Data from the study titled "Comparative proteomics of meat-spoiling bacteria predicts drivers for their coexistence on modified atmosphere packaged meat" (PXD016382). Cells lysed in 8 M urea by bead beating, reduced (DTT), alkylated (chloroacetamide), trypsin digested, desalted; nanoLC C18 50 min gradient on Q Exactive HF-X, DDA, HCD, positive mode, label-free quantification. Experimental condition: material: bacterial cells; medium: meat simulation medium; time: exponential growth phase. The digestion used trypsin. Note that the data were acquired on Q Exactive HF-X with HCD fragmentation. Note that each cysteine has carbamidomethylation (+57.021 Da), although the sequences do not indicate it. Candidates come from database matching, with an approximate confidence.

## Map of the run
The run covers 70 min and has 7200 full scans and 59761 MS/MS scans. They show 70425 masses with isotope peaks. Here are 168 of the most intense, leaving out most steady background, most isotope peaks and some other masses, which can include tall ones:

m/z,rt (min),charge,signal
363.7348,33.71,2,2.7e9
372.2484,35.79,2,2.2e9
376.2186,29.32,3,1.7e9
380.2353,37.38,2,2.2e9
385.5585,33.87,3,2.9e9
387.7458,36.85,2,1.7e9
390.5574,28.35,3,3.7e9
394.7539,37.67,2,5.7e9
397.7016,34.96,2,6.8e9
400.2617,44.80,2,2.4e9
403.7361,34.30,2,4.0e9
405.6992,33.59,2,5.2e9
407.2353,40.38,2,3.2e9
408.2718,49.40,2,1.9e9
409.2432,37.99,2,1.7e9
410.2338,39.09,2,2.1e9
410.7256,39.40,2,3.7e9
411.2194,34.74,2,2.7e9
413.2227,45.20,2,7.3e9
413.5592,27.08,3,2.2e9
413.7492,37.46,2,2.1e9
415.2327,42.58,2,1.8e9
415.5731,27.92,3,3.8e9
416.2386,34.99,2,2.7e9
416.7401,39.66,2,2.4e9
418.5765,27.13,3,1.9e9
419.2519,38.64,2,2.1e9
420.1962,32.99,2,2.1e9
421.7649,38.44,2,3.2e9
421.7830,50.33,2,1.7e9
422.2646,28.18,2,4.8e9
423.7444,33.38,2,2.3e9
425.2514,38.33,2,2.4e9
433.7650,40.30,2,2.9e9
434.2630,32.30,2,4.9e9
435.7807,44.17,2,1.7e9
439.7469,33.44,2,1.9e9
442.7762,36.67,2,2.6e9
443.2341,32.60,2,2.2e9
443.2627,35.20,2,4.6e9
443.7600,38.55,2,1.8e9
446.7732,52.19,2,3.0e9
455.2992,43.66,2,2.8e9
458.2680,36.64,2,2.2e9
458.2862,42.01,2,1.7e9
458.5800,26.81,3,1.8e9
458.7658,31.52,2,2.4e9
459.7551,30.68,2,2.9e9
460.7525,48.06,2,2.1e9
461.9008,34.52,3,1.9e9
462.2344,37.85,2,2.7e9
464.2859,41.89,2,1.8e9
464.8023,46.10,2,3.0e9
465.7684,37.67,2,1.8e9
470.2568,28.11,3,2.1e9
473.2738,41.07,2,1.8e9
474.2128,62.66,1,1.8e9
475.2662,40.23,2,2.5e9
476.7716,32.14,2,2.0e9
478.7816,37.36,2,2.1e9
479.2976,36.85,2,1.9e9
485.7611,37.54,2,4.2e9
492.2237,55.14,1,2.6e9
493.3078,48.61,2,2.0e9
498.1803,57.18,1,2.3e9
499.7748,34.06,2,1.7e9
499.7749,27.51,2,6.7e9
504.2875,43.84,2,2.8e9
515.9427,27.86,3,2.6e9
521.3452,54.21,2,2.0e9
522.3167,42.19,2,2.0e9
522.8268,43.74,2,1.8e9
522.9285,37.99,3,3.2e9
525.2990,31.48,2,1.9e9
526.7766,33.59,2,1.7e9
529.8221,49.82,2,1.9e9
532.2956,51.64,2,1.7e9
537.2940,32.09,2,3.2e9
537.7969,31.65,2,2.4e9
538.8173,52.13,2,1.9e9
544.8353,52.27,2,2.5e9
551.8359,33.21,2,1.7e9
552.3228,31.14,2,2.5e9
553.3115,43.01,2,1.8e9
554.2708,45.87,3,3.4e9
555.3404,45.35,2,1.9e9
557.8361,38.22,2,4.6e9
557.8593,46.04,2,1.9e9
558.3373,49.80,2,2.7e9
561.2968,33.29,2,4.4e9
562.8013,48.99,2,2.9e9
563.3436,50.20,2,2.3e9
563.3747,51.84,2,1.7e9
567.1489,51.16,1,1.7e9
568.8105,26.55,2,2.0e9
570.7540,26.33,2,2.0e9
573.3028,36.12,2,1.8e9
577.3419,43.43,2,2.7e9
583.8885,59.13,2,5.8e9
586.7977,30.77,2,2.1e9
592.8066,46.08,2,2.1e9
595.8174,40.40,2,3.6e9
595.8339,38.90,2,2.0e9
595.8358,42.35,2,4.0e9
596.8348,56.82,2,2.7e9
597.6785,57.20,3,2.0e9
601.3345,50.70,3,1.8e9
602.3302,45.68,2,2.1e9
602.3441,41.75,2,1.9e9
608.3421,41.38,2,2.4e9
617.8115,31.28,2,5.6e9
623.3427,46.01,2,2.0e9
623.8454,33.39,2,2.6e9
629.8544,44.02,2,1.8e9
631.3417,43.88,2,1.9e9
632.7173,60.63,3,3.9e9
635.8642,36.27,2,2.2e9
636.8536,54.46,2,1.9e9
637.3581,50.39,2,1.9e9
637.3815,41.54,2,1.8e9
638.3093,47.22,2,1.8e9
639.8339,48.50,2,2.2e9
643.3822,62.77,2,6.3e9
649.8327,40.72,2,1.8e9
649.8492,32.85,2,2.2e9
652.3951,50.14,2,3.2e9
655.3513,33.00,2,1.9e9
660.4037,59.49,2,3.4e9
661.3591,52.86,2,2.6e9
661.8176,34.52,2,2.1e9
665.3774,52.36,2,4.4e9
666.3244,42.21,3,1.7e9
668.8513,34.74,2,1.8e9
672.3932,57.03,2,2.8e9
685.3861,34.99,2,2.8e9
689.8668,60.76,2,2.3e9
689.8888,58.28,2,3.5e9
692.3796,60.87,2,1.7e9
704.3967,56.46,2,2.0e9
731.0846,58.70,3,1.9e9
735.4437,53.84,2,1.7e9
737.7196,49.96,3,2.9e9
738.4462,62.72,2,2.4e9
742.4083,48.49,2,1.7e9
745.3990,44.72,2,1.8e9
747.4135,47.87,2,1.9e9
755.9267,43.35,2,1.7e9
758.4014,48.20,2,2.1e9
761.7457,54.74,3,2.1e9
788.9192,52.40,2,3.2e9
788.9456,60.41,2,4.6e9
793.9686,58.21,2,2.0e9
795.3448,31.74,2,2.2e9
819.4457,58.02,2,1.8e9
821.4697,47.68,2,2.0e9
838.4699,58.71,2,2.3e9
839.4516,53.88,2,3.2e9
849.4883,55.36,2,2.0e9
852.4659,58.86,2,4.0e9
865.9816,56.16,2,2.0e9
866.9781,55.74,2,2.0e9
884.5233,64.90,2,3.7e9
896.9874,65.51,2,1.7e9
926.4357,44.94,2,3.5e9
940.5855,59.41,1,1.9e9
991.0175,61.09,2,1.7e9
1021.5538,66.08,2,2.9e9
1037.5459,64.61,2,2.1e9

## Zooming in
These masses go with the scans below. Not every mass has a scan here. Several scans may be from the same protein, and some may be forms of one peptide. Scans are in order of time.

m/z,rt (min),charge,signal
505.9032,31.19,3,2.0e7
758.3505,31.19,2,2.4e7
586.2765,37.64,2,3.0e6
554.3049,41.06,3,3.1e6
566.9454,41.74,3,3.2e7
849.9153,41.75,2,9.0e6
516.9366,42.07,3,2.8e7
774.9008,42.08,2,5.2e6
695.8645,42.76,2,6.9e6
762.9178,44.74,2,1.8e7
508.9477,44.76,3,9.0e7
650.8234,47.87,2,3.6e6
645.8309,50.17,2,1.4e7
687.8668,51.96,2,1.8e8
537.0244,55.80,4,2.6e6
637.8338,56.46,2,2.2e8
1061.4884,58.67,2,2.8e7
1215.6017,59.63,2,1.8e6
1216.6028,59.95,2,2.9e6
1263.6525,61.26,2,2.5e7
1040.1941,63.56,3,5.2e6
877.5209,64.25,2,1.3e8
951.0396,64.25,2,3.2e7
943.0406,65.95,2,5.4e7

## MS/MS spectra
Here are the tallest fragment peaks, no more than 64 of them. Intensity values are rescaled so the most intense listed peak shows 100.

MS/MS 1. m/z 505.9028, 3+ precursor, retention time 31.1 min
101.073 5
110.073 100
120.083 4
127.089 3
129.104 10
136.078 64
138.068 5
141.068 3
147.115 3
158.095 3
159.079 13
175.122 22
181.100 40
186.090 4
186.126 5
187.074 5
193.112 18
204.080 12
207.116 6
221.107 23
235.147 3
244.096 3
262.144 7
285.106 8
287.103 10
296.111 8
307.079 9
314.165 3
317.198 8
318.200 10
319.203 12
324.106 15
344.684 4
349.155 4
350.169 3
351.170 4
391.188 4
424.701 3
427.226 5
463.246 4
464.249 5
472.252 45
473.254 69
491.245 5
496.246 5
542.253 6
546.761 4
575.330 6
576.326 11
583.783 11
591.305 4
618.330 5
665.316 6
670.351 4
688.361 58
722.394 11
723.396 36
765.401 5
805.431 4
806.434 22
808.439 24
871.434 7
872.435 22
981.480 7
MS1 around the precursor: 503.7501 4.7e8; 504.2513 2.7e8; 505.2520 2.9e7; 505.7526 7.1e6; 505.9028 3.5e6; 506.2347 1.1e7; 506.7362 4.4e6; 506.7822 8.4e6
Peak assignments: y1 +R at 175.122, y5 at 618.330, y6 +F at 765.401, y8 +SE at 981.480, y8++ at 491.245, y10++ +GQ at 583.783, y11++ +Y at 665.316, b2 +DA at 187.074, y1-NH3 at 158.095, y9-NH3++ at 546.761, a2 at 159.079, Q immonium at 101.073, F immonium at 120.083, Y immonium at 136.078
Peptide: DAYGQSEFGEKER (prob. 0.99)

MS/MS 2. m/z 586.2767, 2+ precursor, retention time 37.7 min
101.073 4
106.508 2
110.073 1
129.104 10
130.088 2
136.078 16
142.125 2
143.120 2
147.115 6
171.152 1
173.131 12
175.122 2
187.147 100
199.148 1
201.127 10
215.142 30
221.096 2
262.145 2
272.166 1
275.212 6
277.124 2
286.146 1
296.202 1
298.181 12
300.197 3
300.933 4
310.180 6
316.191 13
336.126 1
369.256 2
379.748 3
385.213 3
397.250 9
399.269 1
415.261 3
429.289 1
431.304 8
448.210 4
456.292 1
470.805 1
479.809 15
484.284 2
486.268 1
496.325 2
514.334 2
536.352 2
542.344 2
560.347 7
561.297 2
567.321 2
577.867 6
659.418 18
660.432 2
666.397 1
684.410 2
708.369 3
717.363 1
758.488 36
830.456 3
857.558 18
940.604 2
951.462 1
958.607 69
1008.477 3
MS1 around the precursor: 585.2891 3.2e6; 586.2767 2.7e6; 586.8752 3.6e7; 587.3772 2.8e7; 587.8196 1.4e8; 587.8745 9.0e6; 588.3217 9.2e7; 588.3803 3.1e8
Peak assignments: y1 +K at 147.115, y2 +D at 262.145, y4 +GE at 448.210, y5 +I at 561.297, y6 +F at 708.369, y8 +DQ at 951.462, y9 +G at 1008.477, b2 +YG at 221.096, b3 +D at 336.126, y1-H2O at 129.104, y1-NH3 at 130.088, Q immonium at 101.073, Y immonium at 136.078
Peptide: YGDQFIGEDK (prob. 0.90)
Probably mixed in: TITVVVEGVKK [z=2] - b2 at 215.142, y2 at 275.212, b3 at 316.191, b4 at 415.261, y4 at 431.304, b5 at 514.334, y5 at 560.347, y6 at 659.418, y7 at 758.488, y8 at 857.558, y9 at 958.607

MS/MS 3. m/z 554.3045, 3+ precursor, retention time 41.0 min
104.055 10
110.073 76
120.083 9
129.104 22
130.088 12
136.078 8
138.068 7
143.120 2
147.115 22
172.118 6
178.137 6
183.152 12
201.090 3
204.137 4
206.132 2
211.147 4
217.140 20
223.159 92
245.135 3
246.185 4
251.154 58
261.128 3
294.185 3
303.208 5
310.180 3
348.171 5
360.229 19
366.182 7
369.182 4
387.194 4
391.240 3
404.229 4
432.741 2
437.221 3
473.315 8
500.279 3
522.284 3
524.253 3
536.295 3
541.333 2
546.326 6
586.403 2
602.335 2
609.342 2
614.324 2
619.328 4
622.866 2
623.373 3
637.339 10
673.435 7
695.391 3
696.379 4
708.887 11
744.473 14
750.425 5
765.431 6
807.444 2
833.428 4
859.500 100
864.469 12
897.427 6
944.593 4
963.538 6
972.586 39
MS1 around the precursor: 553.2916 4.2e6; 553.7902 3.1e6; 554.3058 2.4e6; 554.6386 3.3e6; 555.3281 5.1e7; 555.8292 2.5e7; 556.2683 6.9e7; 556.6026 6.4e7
Peak assignments: y1 +K at 147.115, y9 at 944.593, y10++ +H at 541.333, y11++ +Y at 622.866, y13++ +GD at 708.887, y14++ +L at 765.431, b2 +ML at 245.135, y1-H2O at 129.104, y1-NH3 at 130.088, a2 at 217.140, M immonium at 104.055, H immonium at 110.073, Y immonium at 136.078, y11++ M+1 at 623.373
Peptide: MLGDYHSVVIEAAKK (prob. 0.90)

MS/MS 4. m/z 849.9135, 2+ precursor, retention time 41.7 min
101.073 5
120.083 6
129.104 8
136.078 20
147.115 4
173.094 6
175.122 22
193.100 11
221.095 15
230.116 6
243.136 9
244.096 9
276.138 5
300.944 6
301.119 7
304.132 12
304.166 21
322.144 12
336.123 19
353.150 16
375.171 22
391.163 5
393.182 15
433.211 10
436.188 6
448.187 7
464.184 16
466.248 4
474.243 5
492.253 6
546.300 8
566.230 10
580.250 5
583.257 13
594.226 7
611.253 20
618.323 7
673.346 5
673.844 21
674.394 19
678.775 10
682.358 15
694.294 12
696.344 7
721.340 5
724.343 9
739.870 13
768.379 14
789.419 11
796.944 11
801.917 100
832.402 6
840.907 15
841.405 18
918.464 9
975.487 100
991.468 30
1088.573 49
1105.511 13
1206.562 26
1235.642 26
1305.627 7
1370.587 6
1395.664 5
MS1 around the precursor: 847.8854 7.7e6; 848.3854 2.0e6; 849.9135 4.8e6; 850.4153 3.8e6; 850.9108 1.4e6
Against scan 2, this peptide measures about 527.27 Da heavier. Recurring here: that scan's b2 and b3. Moved by the same mass: that scan's y1 to 674.394 (y5 here), y2 to 789.419 (y6 here), y4 to 975.487 (y8 here), y5 to 1088.573 (y9 here), y6 to 1235.642 (y10 here).
Peak assignments: y1 +R at 175.122, y2 +E at 304.166, y3 +E at 433.211, y4 +L at 546.300, y5 +K at 674.394, y6 +D at 789.419, y7 +E at 918.464, y8 +G at 975.487, y9 +I at 1088.573, y10 +F at 1235.642, y10++ at 618.323, y11++ +Q at 682.358, y12++ +D at 739.870, y13++ +G at 768.379, b2 +YG at 221.095, b3 +D at 336.123, b4 +Q at 464.184, b5 +F at 611.253, b6 +I at 724.343, b12 at 1395.664, y11-H2O++ at 673.346, y11-NH3++ at 673.844, b5-NH3 at 594.226, a2 at 193.100, a4 at 436.188, a5 at 583.257, a6 at 696.344, precursor-H2O++ at 840.907, precursor-NH3++ at 841.405, internal-LE at 243.136, internal-DQ at 244.096, internal-QF at 276.138, internal-GDQ at 301.119, internal-GDQF at 448.187, Q immonium at 101.073, F immonium at 120.083, Y immonium at 136.078
Peptide: YGDQFIGEDKLEER (prob. 0.99)

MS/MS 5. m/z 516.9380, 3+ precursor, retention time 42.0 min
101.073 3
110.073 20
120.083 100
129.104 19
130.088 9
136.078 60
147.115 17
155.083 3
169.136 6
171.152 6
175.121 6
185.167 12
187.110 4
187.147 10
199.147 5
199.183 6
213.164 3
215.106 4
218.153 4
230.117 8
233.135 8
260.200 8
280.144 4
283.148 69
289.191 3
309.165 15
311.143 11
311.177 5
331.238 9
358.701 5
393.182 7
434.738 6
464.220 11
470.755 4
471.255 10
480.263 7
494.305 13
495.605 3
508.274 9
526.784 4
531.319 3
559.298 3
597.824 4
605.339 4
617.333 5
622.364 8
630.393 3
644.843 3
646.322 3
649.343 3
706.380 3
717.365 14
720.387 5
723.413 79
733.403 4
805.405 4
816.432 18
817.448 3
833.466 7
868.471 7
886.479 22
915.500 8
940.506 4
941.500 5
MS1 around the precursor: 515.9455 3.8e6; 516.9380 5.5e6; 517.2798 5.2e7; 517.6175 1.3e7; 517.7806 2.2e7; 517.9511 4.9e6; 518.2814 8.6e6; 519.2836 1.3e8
Peak assignments: y1 +K at 147.115, y2 +A at 218.153, y3 +A at 289.191, y5 +IE at 531.319, y6 +V at 630.393, y12++ at 644.843, y1-H2O at 129.104, y1-NH3 at 130.088, a2 at 233.135, precursor-CH4SO+++ at 495.605, H immonium at 110.073, Y immonium at 136.078
Peptide: M[Oxidation]LGDYHSVVIEAAK (prob. 0.90)
Probably mixed in: QAGVAAHVVAEINDR [z=3] - y1 at 175.121, y5 at 646.322, y6 at 717.365, y7 at 816.432, y8 at 915.500

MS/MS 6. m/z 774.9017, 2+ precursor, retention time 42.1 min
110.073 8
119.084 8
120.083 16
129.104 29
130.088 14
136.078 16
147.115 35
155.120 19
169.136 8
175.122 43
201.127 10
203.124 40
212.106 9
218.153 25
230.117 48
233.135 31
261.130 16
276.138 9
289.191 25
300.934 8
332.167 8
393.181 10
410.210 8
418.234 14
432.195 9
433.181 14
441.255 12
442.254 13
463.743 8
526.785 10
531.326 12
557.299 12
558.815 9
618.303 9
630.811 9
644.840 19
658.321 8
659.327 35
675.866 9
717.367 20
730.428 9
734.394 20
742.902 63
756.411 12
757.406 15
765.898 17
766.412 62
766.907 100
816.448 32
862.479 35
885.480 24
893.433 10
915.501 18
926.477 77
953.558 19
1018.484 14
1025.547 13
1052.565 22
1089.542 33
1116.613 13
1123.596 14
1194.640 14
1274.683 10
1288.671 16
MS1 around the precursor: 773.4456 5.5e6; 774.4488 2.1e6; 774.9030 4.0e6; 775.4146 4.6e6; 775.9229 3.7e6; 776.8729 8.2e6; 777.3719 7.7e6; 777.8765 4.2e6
Same neutral mass as scan 5, in a different charge state and at about the same time. The peaks in common include scan 5's y1, y2, y3, y5 and y12++.
Peak assignments: y1 +K at 147.115, y2 +A at 218.153, y3 +A at 289.191, y4 +E at 418.234, y5 +I at 531.326, y9 at 953.558, y10 +Y at 1116.613, y10++ at 558.815, y12 +GD at 1288.671, y12++ at 644.840, b2 +M[Oxidation]L at 261.130, b4 +GD at 433.181, b9 at 1018.484, b11++ +IE at 630.811, y1-H2O at 129.104, y1-NH3 at 130.088, y2-NH3 at 201.127, a2 at 233.135, precursor-CH4SO++ at 742.902, precursor-H2O++ at 765.898, H immonium at 110.073, Y immonium at 136.078
Peptide: M[Oxidation]LGDYHSVVIEAAK (prob. 0.99)
Probably mixed in: QAGVAAHVVAEINDR [z=2] - y1 at 175.122, y6 at 717.367, y8 at 915.501, y9 at 1052.565, y10 at 1123.596, y11 at 1194.640

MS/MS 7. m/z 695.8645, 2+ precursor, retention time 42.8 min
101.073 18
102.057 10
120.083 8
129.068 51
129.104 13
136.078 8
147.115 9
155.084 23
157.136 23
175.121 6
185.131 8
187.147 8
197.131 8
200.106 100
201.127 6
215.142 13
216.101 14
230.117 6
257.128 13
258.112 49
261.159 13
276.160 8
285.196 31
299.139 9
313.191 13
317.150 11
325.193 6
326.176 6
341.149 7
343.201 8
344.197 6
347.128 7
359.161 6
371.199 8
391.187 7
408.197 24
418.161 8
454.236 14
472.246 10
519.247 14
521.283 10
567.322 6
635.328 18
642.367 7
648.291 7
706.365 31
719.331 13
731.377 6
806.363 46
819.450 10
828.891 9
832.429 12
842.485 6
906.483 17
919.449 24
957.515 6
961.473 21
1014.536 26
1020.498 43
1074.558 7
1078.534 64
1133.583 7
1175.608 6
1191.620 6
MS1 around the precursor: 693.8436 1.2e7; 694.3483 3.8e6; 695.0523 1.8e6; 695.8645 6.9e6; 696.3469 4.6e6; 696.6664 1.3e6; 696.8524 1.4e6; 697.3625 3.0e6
Peak assignments: y1 +K at 147.115, y2 +N at 261.159, y3 +M[Oxidation] at 408.197, y4 +I at 521.283, y5 +N at 635.328, y6 +A at 706.365, y7 +L at 819.450, y8 +S at 906.483, y10 +GD at 1078.534, y11 +I at 1191.620, b2 +GA at 129.068, b3 +A at 200.106, b4 +I at 313.191, y1-H2O at 129.104, y3-CH4SO at 344.197, y6-CH4SO at 642.367, y8-CH4SO at 842.485, y9-CH4SO at 957.515, y10-CH4SO at 1014.536, a2 at 101.073, a4 at 285.196
Peptide: GAAIGDSLANIM[Oxidation]NK (prob. 0.99)
Probably mixed in: GAEITISAEGADEK [z=2] - b3 at 258.112, y2 at 276.160, b4 at 371.199, y3 at 391.187, b5 at 472.246, y5 at 519.247, y6 at 648.291, y7 at 719.331, y8 at 806.363, y9 at 919.449, y10 at 1020.498, y11 at 1133.583

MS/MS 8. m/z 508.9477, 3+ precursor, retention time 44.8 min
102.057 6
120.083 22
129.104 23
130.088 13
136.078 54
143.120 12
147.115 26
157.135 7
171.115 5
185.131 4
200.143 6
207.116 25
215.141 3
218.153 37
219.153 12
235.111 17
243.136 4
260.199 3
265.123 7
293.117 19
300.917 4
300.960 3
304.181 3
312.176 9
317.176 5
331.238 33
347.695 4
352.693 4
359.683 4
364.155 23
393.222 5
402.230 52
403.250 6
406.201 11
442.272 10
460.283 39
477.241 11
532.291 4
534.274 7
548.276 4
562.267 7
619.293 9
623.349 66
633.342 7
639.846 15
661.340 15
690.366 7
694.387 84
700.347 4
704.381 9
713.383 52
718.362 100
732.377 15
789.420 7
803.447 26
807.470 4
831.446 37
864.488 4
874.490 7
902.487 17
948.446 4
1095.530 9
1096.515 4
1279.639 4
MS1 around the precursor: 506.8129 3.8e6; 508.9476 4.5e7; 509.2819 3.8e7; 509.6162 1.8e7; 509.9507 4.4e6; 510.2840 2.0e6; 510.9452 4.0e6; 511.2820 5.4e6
Peak assignments: y1 +K at 147.115, y2 +A at 218.153, y3 +L at 331.238, y4 +E at 460.283, y5 +Y at 623.349, y5++ at 312.176, y6 +A at 694.387, y6++ at 347.695, y7 +L at 807.470, y8 +G at 864.488, y11++ +REE at 639.846, y12++ +F at 713.383, b3 +VFR at 403.250, b4 +E at 532.291, b5 +E at 661.340, b6 +G at 718.362, b6++ at 359.683, b7 +L at 831.446, b8 +A at 902.487, y1-H2O at 129.104, y1-NH3 at 130.088, y2-H2O at 200.143, y4-H2O at 442.272, y12-H2O++ at 704.381, b6-H2O at 700.347, a2 at 219.153, a5 at 633.342, a6 at 690.366, a7 at 803.447, a8 at 874.490, internal-GL-CO at 143.120, internal-LA-CO at 157.135, internal-GL at 171.115, internal-LA at 185.131, internal-AY-CO at 207.116, internal-EL-CO at 215.141, internal-AY at 235.111, internal-EL at 243.136, internal-YE-CO at 265.123, internal-YE at 293.117, internal-FR at 304.181, internal-AYE at 364.155, internal-YEL at 406.201, internal-LAYE at 477.241, internal-FREE at 562.267, E immonium at 102.057, F immonium at 120.083, Y immonium at 136.078
Peptide: VFREEGLAYELAK (prob. 0.99)

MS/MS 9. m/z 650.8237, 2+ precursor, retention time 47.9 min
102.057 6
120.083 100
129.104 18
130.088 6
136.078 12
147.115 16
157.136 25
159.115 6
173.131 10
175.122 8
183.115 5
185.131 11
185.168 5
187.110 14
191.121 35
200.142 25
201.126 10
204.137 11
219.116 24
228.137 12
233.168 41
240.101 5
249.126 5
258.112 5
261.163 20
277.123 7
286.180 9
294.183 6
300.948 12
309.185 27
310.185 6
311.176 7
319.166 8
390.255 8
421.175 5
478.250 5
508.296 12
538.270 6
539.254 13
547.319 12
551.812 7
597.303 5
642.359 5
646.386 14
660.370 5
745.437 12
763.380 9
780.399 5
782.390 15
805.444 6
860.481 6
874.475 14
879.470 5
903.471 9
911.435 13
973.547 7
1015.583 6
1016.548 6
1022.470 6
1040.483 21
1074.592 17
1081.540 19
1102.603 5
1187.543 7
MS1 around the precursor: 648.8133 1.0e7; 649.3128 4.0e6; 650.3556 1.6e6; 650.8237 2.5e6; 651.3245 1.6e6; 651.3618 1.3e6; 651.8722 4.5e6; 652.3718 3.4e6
Peak assignments: y1 +K at 147.115, y2 +F at 294.183, y4 +TW[Oxidation] at 597.303, y7 +GGA at 782.390, y8 +E at 911.435, y9 +E at 1040.483, y10 +F at 1187.543, b2 +IF at 261.163, y1-H2O at 129.104, y1-NH3 at 130.088, y3-H2O at 478.250, y9-H2O at 1022.470, a2 at 233.168, E immonium at 102.057, F immonium at 120.083
Peptide: IFEEGGATW[Oxidation]FK (prob. 0.75)

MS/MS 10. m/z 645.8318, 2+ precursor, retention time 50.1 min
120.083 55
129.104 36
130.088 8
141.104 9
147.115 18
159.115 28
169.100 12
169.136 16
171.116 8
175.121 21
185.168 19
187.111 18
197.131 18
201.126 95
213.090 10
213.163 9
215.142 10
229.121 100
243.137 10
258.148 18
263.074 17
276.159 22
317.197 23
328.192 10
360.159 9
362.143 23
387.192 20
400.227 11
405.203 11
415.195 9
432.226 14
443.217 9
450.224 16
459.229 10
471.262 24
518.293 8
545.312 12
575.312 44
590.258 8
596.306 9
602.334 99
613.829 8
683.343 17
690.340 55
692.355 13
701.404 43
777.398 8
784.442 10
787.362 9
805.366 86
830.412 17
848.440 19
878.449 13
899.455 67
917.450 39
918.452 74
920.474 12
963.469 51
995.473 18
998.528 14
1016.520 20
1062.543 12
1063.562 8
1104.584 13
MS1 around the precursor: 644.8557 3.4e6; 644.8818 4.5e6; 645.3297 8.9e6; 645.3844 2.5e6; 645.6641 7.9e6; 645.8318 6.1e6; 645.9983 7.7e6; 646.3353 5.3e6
Peak assignments: y1 +R at 175.121, y3 +AA at 317.197, y4 +D at 432.226, y5 +L at 545.312, y6 +G at 602.334, y7 +V at 701.404, y8 +M[Oxidation] at 848.440, y9 +D at 963.469, y10 +V at 1062.543, b2 +DL at 229.121, b3 +V at 328.192, b4 +D at 443.217, b5 +M[Oxidation] at 590.258, y4-NH3 at 415.195, y8-CH4SO at 784.442, a2 at 201.126, precursor-CH4SO++ at 613.829, internal-VDM[Oxidation] at 362.143
Peptide: DLVDM[Oxidation]VGLDAAR (prob. 0.99)

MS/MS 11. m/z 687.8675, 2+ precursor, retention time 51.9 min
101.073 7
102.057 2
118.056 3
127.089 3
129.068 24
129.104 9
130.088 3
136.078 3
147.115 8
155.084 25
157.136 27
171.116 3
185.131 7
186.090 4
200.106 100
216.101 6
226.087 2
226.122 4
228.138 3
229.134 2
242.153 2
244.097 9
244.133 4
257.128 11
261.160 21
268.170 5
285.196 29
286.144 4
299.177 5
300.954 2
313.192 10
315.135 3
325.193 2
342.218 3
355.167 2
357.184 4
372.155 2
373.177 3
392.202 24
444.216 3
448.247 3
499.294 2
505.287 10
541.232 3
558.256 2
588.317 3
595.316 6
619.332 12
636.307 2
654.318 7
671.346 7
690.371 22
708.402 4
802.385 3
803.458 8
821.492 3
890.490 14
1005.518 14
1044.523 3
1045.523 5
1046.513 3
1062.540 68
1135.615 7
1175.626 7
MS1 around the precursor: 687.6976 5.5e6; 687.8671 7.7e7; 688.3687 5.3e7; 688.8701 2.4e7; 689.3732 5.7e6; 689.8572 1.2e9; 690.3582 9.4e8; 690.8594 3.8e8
Against scan 7, the neutral mass is about 15.99 Da lighter. Recurring here: scan 7's b2, b3, b4, y1 and y2. Moved by the same mass: that scan's y3 to 392.202, y4 to 505.287, y5 to 619.332, y6 to 690.371, y7 to 803.458.
Peak assignments: y1 +K at 147.115, y2 +N at 261.160, y3 +M at 392.202, y4 +I at 505.287, y5 +N at 619.332, y6 +A at 690.371, y7 +L at 803.458, y8 +S at 890.490, y9 +D at 1005.518, y10 +G at 1062.540, y11 +I at 1175.626, y11++ at 588.317, b2 +GA at 129.068, b3 +A at 200.106, b4 +I at 313.192, y1-H2O at 129.104, y1-NH3 at 130.088, y2-NH3 at 244.133, y10-H2O at 1044.523, y10-NH3 at 1045.523, a2 at 101.073, a4 at 285.196, internal-AI-CO at 157.136, internal-IG at 171.116, internal-AI at 185.131, internal-AN at 186.090, internal-NI at 228.138, internal-AIG at 242.153, internal-IGD at 286.144, internal-LAN at 299.177, internal-AIGD at 357.184, internal-IGDS at 373.177
Peptide: GAAIGDSLANIMNK (prob. 0.99)

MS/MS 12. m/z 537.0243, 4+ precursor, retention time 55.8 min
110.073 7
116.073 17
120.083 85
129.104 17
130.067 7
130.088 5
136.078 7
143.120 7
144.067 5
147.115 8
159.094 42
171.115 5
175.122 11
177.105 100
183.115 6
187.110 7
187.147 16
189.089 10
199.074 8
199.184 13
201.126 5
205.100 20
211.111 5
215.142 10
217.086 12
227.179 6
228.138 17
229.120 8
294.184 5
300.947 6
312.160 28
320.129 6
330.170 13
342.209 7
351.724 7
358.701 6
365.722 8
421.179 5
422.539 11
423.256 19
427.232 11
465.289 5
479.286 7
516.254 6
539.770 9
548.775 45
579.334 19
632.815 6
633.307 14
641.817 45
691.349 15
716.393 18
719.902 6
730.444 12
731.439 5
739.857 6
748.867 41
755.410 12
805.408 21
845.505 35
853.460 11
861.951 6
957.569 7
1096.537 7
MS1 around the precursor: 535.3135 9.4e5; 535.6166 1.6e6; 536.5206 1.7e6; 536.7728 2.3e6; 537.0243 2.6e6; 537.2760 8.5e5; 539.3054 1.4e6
Peak assignments: y1 +R at 175.122, y5 at 579.334, y6 +H at 716.393, y6++ at 358.701, y7 +H at 853.460, y7++ at 427.232, y10 +GAD at 1096.537, y10++ at 548.775, y11++ +W at 641.817, y12++ +V at 691.349, y13++ +D at 748.867, y14++ +I at 805.408, y15++ +L at 861.951, b2 +GF at 205.100, b3 +D at 320.129, b4 +T at 421.179, b17+++ at 633.307, y10-H2O++ at 539.770, y11-H2O++ at 632.815, y13-H2O++ at 739.857, b5-H2O at 516.254, a2 at 177.105, internal-TL-CO at 187.147, internal-DT-CO at 189.089, internal-DT-H2O at 199.074, internal-LI-CO at 199.184, internal-ID-CO at 201.126, internal-TL at 215.142, internal-DT at 217.086, internal-LI at 227.179, internal-ID at 229.120, internal-DTL-H2O at 312.160, internal-DTL at 330.170, internal-LID at 342.209, H immonium at 110.073, F immonium at 120.083, Y immonium at 136.078, W immonium at 159.094
Peptide: GFDTLIDVWGADHHGYIAR as its M+2 isotope (prob. 0.99)

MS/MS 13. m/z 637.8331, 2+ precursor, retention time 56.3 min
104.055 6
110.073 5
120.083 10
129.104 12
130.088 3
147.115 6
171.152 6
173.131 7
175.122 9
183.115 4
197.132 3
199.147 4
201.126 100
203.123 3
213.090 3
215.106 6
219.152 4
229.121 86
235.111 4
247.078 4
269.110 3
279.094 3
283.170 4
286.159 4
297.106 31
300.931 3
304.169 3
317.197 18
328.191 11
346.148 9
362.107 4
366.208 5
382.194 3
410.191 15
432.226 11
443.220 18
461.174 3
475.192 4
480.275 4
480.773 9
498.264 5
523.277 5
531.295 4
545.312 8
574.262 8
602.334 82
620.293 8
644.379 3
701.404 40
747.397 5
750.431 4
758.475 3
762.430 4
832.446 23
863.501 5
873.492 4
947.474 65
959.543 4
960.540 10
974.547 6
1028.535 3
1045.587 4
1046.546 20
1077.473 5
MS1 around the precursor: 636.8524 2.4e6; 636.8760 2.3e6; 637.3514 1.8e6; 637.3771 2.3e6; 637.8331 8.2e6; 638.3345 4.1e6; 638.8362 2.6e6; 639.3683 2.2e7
Relative to scan 10, the neutral mass is about 16.00 Da lighter. Recurring here: scan 10's b3, b4, y1, y3, y4, y5, y6 and y7. Moved by the same mass: that scan's b5 to 574.262, y8 to 832.446, y9 to 947.474, y10 to 1046.546.
Peak assignments: y1 +R at 175.122, y3 +AA at 317.197, y4 +D at 432.226, y5 +L at 545.312, y6 +G at 602.334, y7 +V at 701.404, y8 +M at 832.446, y9 +D at 947.474, y10 +V at 1046.546, b2 +DL at 229.121, b3 +V at 328.191, b4 +D at 443.220, b5 +M at 574.262, y10-H2O at 1028.535, a2 at 201.126, internal-VD at 215.106, internal-DM at 247.078, internal-VDM at 346.148, M immonium at 104.055
Peptide: DLVDMVGLDAAR (prob. 0.99)

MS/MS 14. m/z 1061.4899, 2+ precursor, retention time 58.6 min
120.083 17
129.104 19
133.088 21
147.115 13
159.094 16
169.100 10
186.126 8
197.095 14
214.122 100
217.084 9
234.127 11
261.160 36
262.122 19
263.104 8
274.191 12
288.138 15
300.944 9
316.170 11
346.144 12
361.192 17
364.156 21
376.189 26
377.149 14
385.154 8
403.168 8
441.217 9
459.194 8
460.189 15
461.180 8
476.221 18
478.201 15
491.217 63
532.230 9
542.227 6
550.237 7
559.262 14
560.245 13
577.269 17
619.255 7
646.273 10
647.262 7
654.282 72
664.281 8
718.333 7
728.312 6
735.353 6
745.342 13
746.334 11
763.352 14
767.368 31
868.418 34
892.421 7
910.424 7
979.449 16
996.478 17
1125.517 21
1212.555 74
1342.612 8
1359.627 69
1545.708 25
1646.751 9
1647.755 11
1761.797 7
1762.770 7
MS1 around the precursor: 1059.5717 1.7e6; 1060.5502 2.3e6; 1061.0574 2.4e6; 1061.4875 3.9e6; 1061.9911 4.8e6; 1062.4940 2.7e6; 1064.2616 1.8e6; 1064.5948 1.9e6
Peak assignments: y1 +K at 147.115, y2 +N at 261.160, y3 +D at 376.189, y4 +D at 491.217, y5 +Y at 654.282, y6 +L at 767.368, y7 +T at 868.418, y8 +Q at 996.478, y9 +E at 1125.517, y10 +S at 1212.555, y11 +F at 1359.627, y12 +W at 1545.708, y13 +T at 1646.751, y14 +D at 1761.797, b2 +VN at 214.122, b3 +F at 361.192, b4 +D at 476.221, b5 +T at 577.269, b6 +W at 763.352, b7 +F at 910.424, y1-H2O at 129.104, b2-NH3 at 197.095, b4-NH3 at 459.194, b5-H2O at 559.262, b5-NH3 at 560.245, b6-H2O at 745.342, b8-H2O at 979.449, a2 at 186.126, a6 at 735.353, internal-DT at 217.084, internal-NF-CO at 234.127, internal-NF at 262.122, internal-FD at 263.104, internal-TW at 288.138, internal-FDT-H2O at 346.144, internal-FDT at 364.156, internal-NFD at 377.149, internal-DTW-H2O at 385.154, internal-DTW at 403.168, internal-NFDT at 478.201, internal-FDTW at 550.237, F immonium at 120.083, W immonium at 159.094, y13 M+1 at 1647.755
Peptide: VNFDTWFSEQTLYDDNK (prob. 0.99)

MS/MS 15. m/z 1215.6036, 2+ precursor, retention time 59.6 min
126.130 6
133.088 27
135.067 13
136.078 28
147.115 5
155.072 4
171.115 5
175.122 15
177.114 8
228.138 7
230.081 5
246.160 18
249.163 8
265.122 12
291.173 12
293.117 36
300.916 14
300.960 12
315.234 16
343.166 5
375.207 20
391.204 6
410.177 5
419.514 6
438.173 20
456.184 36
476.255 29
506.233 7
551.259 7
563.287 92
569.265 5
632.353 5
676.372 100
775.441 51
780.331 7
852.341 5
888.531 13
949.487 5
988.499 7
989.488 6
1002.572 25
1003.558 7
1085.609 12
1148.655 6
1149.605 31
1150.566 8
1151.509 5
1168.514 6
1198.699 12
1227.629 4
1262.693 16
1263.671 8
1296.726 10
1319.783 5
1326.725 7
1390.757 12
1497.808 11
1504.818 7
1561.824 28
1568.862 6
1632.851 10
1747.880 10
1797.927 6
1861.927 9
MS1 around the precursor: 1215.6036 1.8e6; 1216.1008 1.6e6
Peak assignments: y1 +R at 175.122, y2 +A at 246.160, y3 +E at 375.207, y4 +T at 476.255, y5 +S at 563.287, y6 +L at 676.372, y7 +V at 775.441, y8 +L at 888.531, y9 +N at 1002.572, y10 +M[Oxidation] at 1149.605, y11 +I at 1262.693, y12 +Q at 1390.757, y14 +GN at 1561.824, y15 +A at 1632.851, y16 +D at 1747.880, y17 +N at 1861.927, b2 +EY at 293.117, b3 +Y at 456.184, b4 +I at 569.265, b10 at 1168.514, y10-CH4SO at 1085.609, y11-CH4SO at 1198.699, y15-CH4SO at 1568.862, y17-CH4SO at 1797.927, b3-H2O at 438.173, b4-H2O at 551.259, b6-H2O at 780.331, a2 at 265.122, internal-IN at 228.138, internal-ND at 230.081, internal-IND at 343.166, internal-YIN at 391.204, internal-YIND at 506.233, Y immonium at 136.078
Peptide: EYYINDAGNQIM[Oxidation]NLVLSTEAR (prob. 0.99)

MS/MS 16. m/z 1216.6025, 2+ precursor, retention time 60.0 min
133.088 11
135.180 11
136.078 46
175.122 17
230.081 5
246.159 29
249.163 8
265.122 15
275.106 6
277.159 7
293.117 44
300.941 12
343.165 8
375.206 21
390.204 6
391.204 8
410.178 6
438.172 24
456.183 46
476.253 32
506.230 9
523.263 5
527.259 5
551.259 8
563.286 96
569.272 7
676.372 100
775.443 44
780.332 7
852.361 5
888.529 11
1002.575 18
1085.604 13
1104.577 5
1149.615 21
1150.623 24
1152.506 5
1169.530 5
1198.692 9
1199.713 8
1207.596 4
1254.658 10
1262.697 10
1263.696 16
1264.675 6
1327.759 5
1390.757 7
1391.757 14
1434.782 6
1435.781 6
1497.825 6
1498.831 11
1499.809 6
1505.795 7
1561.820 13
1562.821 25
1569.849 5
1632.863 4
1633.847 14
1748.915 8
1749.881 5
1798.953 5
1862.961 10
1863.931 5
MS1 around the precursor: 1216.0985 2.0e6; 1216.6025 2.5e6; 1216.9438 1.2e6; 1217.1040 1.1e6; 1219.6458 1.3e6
Peak assignments: y1 +R at 175.122, y2 +A at 246.159, y3 +E at 375.206, y4 +T at 476.253, y5 +S at 563.286, y6 +L at 676.372, y7 +V at 775.443, y8 +L at 888.529, y9 +N at 1002.575, y10 +M[Oxidation] at 1149.615, y11 +I at 1262.697, y12 +Q at 1390.757, y13 +N[Deamidated] at 1505.795, y14 +G at 1562.821, y15 +A at 1633.847, b2 +EY at 293.117, b3 +Y at 456.183, b4 +I at 569.272, y10-CH4SO at 1085.604, y11-CH4SO at 1198.692, y15-CH4SO at 1569.849, b2-H2O at 275.106, b3-H2O at 438.172, b4-H2O at 551.259, b6-H2O at 780.332, b7-NH3 at 852.361, a2 at 265.122, internal-ND at 230.081, internal-YI-CO at 249.163, internal-YI at 277.159, internal-IND at 343.165, internal-YIN at 391.204, internal-YIND at 506.230, Y immonium at 136.078, y10 M+1 at 1150.623, y11 M+1 at 1263.696, y12 M+1 at 1391.757
Peptide: EYYINDAGN[Deamidated]QIM[Oxidation]NLVLSTEAR as its M+1 isotope (prob. 0.50); EYYINDAGNQIM[Oxidation]NLVLSTEAR as its M+2 isotope (prob. 0.35); EYYINDAGNQ[Deamidated]IM[Oxidation]NLVLSTEAR as its M+1 isotope (prob. 0.05)
The 1 Da shift has two readings: isotope or deamidation.

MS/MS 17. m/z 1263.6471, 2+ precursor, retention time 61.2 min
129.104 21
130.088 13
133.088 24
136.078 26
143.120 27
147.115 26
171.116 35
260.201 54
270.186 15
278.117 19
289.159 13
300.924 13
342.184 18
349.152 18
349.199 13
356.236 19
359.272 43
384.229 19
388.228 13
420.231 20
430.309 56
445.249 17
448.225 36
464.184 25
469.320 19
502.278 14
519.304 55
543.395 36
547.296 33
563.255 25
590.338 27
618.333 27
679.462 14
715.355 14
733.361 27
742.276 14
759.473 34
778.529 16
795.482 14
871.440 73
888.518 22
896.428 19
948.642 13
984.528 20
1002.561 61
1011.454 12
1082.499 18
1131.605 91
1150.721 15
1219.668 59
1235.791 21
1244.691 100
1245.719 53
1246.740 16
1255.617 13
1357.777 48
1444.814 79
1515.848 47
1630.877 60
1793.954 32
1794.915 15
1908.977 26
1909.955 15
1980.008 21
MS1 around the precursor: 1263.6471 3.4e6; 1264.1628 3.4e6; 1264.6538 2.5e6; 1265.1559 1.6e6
Peak assignments: y1 +K at 147.115, y2 +L at 260.201, y3 +V at 359.272, y4 +A at 430.309, y5 +L at 543.395, y7 +SE at 759.473, y8 +E at 888.518, y9 +N at 1002.561, y10 +E at 1131.605, y11 +L at 1244.691, y12 +L at 1357.777, y13 +S at 1444.814, y14 +A at 1515.848, y15 +D at 1630.877, y16 +Y at 1793.954, y17 +D at 1908.977, y18 +A at 1980.008, b2 +GI at 171.116, b3 +V at 270.186, b5 +GG at 384.229, b6 +Y at 547.296, b7 +A at 618.333, b8 +D at 733.361, b9 +Y at 896.428, b10 +D at 1011.454, b11 +A at 1082.499, y1-H2O at 129.104, y1-NH3 at 130.088, b8-H2O at 715.355, a2 at 143.120, a5 at 356.236, a7 at 590.338, internal-GGY at 278.117, Y immonium at 136.078
Peptide: GIVGGYADYDASLLENESELAVLK (prob. 0.90)

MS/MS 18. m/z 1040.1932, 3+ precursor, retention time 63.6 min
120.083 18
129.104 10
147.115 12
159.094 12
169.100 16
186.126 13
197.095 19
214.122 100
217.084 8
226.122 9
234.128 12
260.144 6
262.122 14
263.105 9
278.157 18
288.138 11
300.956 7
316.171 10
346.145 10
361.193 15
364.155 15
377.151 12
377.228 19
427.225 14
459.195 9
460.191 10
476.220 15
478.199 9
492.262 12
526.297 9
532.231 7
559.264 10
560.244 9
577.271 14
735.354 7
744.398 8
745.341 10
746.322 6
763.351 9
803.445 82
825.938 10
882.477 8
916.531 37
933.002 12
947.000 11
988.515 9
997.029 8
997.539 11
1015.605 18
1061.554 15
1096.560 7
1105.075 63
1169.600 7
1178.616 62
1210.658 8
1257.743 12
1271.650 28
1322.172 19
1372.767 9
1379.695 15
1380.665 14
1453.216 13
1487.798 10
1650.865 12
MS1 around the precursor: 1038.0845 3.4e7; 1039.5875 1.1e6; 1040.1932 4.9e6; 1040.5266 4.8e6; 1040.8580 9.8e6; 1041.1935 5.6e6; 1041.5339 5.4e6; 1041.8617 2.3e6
Compared with scan 14, this peptide measures about 996.59 Da heavier. Shared peaks include scan 14's b2, b3, b4, b5, b6 and y1. Moved by the same mass: that scan's y2 to 1257.743 (y11 here), y3 to 1372.767 (y12 here), y4 to 1487.798 (y13 here), y5 to 1650.865 (y14 here).
Peak assignments: y1 +K at 147.115, y2 +M at 278.157, y3 +V at 377.228, y4 +D at 492.262, y7 +PTL at 803.445, y8 +L at 916.531, y9 +V at 1015.605, y11 +NK at 1257.743, y12 +D at 1372.767, y13 +D at 1487.798, y13++ at 744.398, y14 +Y at 1650.865, y14++ at 825.938, y15++ +L at 882.477, y16++ +T at 933.002, y17++ +Q at 997.029, y18++ +E at 1061.554, y19++ +S at 1105.075, y20++ +F at 1178.616, y21++ +W at 1271.650, y22++ +T at 1322.172, y23++ +D at 1379.695, y24++ +F at 1453.216, b2 +VN at 214.122, b3 +F at 361.193, b4 +D at 476.220, b5 +T at 577.271, b6 +W at 763.351, y1-H2O at 129.104, y2-H2O at 260.144, y17-NH3++ at 988.515, y19-NH3++ at 1096.560, y20-H2O++ at 1169.600, b2-NH3 at 197.095, b4-NH3 at 459.195, b5-H2O at 559.264, b5-NH3 at 560.244, b6-H2O at 745.341, b6-NH3 at 746.322, a2 at 186.126, a6 at 735.354, internal-DT at 217.084, internal-NF-CO at 234.128, internal-NF at 262.122, internal-FD at 263.105, internal-TW at 288.138, internal-FDT-H2O at 346.145, internal-FDT at 364.155, internal-NFD at 377.151, internal-PTLD at 427.225, internal-NFDT at 478.199, internal-PTLDV at 526.297, F immonium at 120.083, W immonium at 159.094, y17++ M+1 at 997.539
Peptide: VNFDTWFSEQTLYDDNKVLPTLDVMK (prob. 0.99)

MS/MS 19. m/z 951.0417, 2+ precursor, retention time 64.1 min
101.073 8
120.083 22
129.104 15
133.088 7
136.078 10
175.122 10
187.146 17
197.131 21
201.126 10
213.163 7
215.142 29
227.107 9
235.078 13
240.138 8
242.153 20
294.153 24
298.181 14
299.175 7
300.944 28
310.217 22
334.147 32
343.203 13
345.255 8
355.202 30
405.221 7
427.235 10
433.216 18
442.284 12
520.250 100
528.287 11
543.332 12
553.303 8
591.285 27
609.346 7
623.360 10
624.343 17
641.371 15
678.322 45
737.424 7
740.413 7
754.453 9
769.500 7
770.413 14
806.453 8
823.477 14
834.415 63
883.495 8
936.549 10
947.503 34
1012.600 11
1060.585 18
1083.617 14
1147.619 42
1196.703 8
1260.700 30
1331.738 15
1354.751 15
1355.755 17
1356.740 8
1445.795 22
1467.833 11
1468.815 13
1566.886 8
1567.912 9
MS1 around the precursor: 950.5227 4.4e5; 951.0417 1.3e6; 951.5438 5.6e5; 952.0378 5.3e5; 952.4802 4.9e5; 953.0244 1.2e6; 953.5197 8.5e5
Peak assignments: y2 +KM[Oxidation] at 294.153, y4 +PE at 520.250, y5 +A at 591.285, y6 +S at 678.322, y8 +GV at 834.415, y9 +I at 947.503, y10 +L at 1060.585, y11 +S at 1147.619, y12 +L at 1260.700, y13 +A at 1331.738, y14 +N at 1445.795, b2 +IT at 215.142, b6 at 641.371, b7 +L at 754.453, y8-CH4SO at 770.413, y9-CH4SO at 883.495, y11-CH4SO at 1083.617, y12-CH4SO at 1196.703, b2-H2O at 197.131, b3-H2O at 310.217, b5-NH3 at 553.303, b6-H2O at 623.360, b6-NH3 at 624.343, b7-NH3 at 737.424, b8-H2O at 823.477, a2 at 187.146, internal-LS at 201.126, internal-PE at 227.107, internal-LQ at 242.153, internal-NAL at 299.175, internal-TLQ at 343.203, internal-PEK at 355.202, internal-LQNA at 427.235, Q immonium at 101.073
Peptide: ITLQNALSLIGVSAPEKM[Oxidation] (prob. 0.99)

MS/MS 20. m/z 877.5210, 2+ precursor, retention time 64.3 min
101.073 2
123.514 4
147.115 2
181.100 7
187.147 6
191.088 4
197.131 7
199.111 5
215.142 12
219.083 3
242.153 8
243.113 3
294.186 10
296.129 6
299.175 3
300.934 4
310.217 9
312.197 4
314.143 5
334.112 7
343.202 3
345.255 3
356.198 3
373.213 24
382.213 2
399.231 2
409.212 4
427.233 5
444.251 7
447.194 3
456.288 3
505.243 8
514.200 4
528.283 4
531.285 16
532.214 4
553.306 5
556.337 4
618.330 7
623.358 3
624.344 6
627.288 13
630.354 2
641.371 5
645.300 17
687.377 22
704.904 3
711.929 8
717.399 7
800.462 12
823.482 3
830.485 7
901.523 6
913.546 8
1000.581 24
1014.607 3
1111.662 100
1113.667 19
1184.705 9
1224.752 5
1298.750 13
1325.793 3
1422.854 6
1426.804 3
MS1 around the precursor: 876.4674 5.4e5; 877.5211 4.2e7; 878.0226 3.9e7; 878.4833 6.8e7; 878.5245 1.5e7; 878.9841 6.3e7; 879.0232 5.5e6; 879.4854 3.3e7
Compared with scan 19, the neutral mass is about 147.04 Da lighter. The peaks in common include that scan's b2 and b6. Moved by the same mass: scan 19's y2 to 147.115 (y1 here), y4 to 373.213 (y3 here), y5 to 444.251 (y4 here), y6 to 531.285 (y5 here), y8 to 687.377 (y7 here).
Peak assignments: y1 +K at 147.115, y3 +PE at 373.213, y4 +A at 444.251, y5 +S at 531.285, y6 +V at 630.354, y7 +G at 687.377, y8 +I at 800.462, y9 +L at 913.546, y10 +S at 1000.581, y11 +L at 1113.667, y12 +A at 1184.705, y13 +N at 1298.750, y14 +Q at 1426.804, b2 +IT at 215.142, b4 +LQ at 456.288, b6 +NA at 641.371, y14-H2O++ at 704.904, b2-H2O at 197.131, b3-H2O at 310.217, b5-NH3 at 553.306, b6-H2O at 623.358, b6-NH3 at 624.344, b8-H2O at 823.482, a2 at 187.147, internal-LQ at 242.153, internal-QN at 243.113, internal-NAL at 299.175, internal-TLQ at 343.202, internal-LQN at 356.198, internal-LQNA at 427.233, Q immonium at 101.073
Peptide: ITLQNALSLIGVSAPEK (prob. 0.99)

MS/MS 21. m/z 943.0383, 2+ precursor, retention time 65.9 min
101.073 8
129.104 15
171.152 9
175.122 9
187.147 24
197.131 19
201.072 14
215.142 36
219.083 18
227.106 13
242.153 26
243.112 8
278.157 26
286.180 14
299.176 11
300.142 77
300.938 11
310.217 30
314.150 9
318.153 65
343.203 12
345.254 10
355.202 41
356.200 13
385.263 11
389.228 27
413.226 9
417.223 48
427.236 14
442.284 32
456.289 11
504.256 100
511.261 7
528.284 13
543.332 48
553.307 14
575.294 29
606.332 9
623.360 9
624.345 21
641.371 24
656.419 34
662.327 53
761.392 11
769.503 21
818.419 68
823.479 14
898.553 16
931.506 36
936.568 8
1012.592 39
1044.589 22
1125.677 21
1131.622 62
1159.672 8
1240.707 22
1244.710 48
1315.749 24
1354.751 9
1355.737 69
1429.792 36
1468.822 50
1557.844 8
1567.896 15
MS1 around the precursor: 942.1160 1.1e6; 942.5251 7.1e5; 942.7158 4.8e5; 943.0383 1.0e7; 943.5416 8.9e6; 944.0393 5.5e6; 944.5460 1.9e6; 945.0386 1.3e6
Against scan 19, this peptide measures about 16.01 Da lighter. Recurring here: that scan's b2 and b6. Shifted by that mass: that scan's y4 to 504.256, y6 to 662.327, y8 to 818.419, y9 to 931.506, y10 to 1044.589.
Peak assignments: y2 +KM at 278.157, y4 +PE at 504.256, y5 +A at 575.294, y6 +S at 662.327, y7 +V at 761.392, y8 +G at 818.419, y9 +I at 931.506, y10 +L at 1044.589, y11 +S at 1131.622, y12 +L at 1244.710, y13 +A at 1315.749, y14 +N at 1429.792, y15 +Q at 1557.844, b2 +IT at 215.142, b4 +LQ at 456.289, b6 +NA at 641.371, b2-H2O at 197.131, b3-H2O at 310.217, b5-NH3 at 553.307, b6-H2O at 623.360, b6-NH3 at 624.345, b8-H2O at 823.479, b9-H2O at 936.568, a2 at 187.147, internal-PE at 227.106, internal-LQ at 242.153, internal-QN at 243.112, internal-NAL at 299.176, internal-QNA at 314.150, internal-TLQ at 343.203, internal-PEK at 355.202, internal-LQN at 356.200, internal-LQNA at 427.236, Q immonium at 101.073
Peptide: ITLQNALSLIGVSAPEKM (prob. 0.99)

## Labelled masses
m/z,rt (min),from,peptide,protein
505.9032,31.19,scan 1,DAYGQSEFGEKER,argS
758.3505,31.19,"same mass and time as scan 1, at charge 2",DAYGQSEFGEKER,argS
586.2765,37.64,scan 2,YGDQFIGEDK,argS
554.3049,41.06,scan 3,MLGDYHSVVIEAAKK,argS
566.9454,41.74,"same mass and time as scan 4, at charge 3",YGDQFIGEDKLEER,argS
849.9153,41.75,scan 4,YGDQFIGEDKLEER,argS
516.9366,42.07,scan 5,M[Oxidation]LGDYHSVVIEAAK,argS
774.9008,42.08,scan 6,M[Oxidation]LGDYHSVVIEAAK,argS
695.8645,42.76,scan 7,GAAIGDSLANIM[Oxidation]NK,argS
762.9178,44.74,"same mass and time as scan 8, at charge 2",VFREEGLAYELAK,argS
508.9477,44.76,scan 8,VFREEGLAYELAK,argS
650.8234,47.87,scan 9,IFEEGGATW[Oxidation]FK (uncertain),"argS, if the peptide is right"
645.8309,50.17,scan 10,DLVDM[Oxidation]VGLDAAR,argS
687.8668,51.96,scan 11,GAAIGDSLANIMNK,argS
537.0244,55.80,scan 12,GFDTLIDVWGADHHGYIAR as its M+2 isotope,argS
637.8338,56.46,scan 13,DLVDMVGLDAAR,argS
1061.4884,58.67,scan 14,VNFDTWFSEQTLYDDNK,argS
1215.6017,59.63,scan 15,EYYINDAGNQIM[Oxidation]NLVLSTEAR,argS
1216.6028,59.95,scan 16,EYYINDAGN[Deamidated]QIM[Oxidation]NLVLSTEAR as its M+1 isotope (uncertain),argS
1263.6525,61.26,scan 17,GIVGGYADYDASLLENESELAVLK,argS
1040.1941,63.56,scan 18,VNFDTWFSEQTLYDDNKVLPTLDVMK,argS
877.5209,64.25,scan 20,ITLQNALSLIGVSAPEK,argS
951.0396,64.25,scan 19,ITLQNALSLIGVSAPEKM[Oxidation],argS
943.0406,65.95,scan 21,ITLQNALSLIGVSAPEKM,argS

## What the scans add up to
- Scans 1, 2, 3, 4, 5, 6, 7, 8, 10, 11, 12, 13, 14, 15, 16, 17, 18, 19, 20 and 21: 15 peptides of Arginine--tRNA ligase (argS, A0A1D2LC11). These scans cover residues 112-124, 145-158, 166-186, 218-231, 234-246, 256-281, 332-350, 396-407, 456-494 and 541-558 of its 558 residues. Scan 9 may belong here too.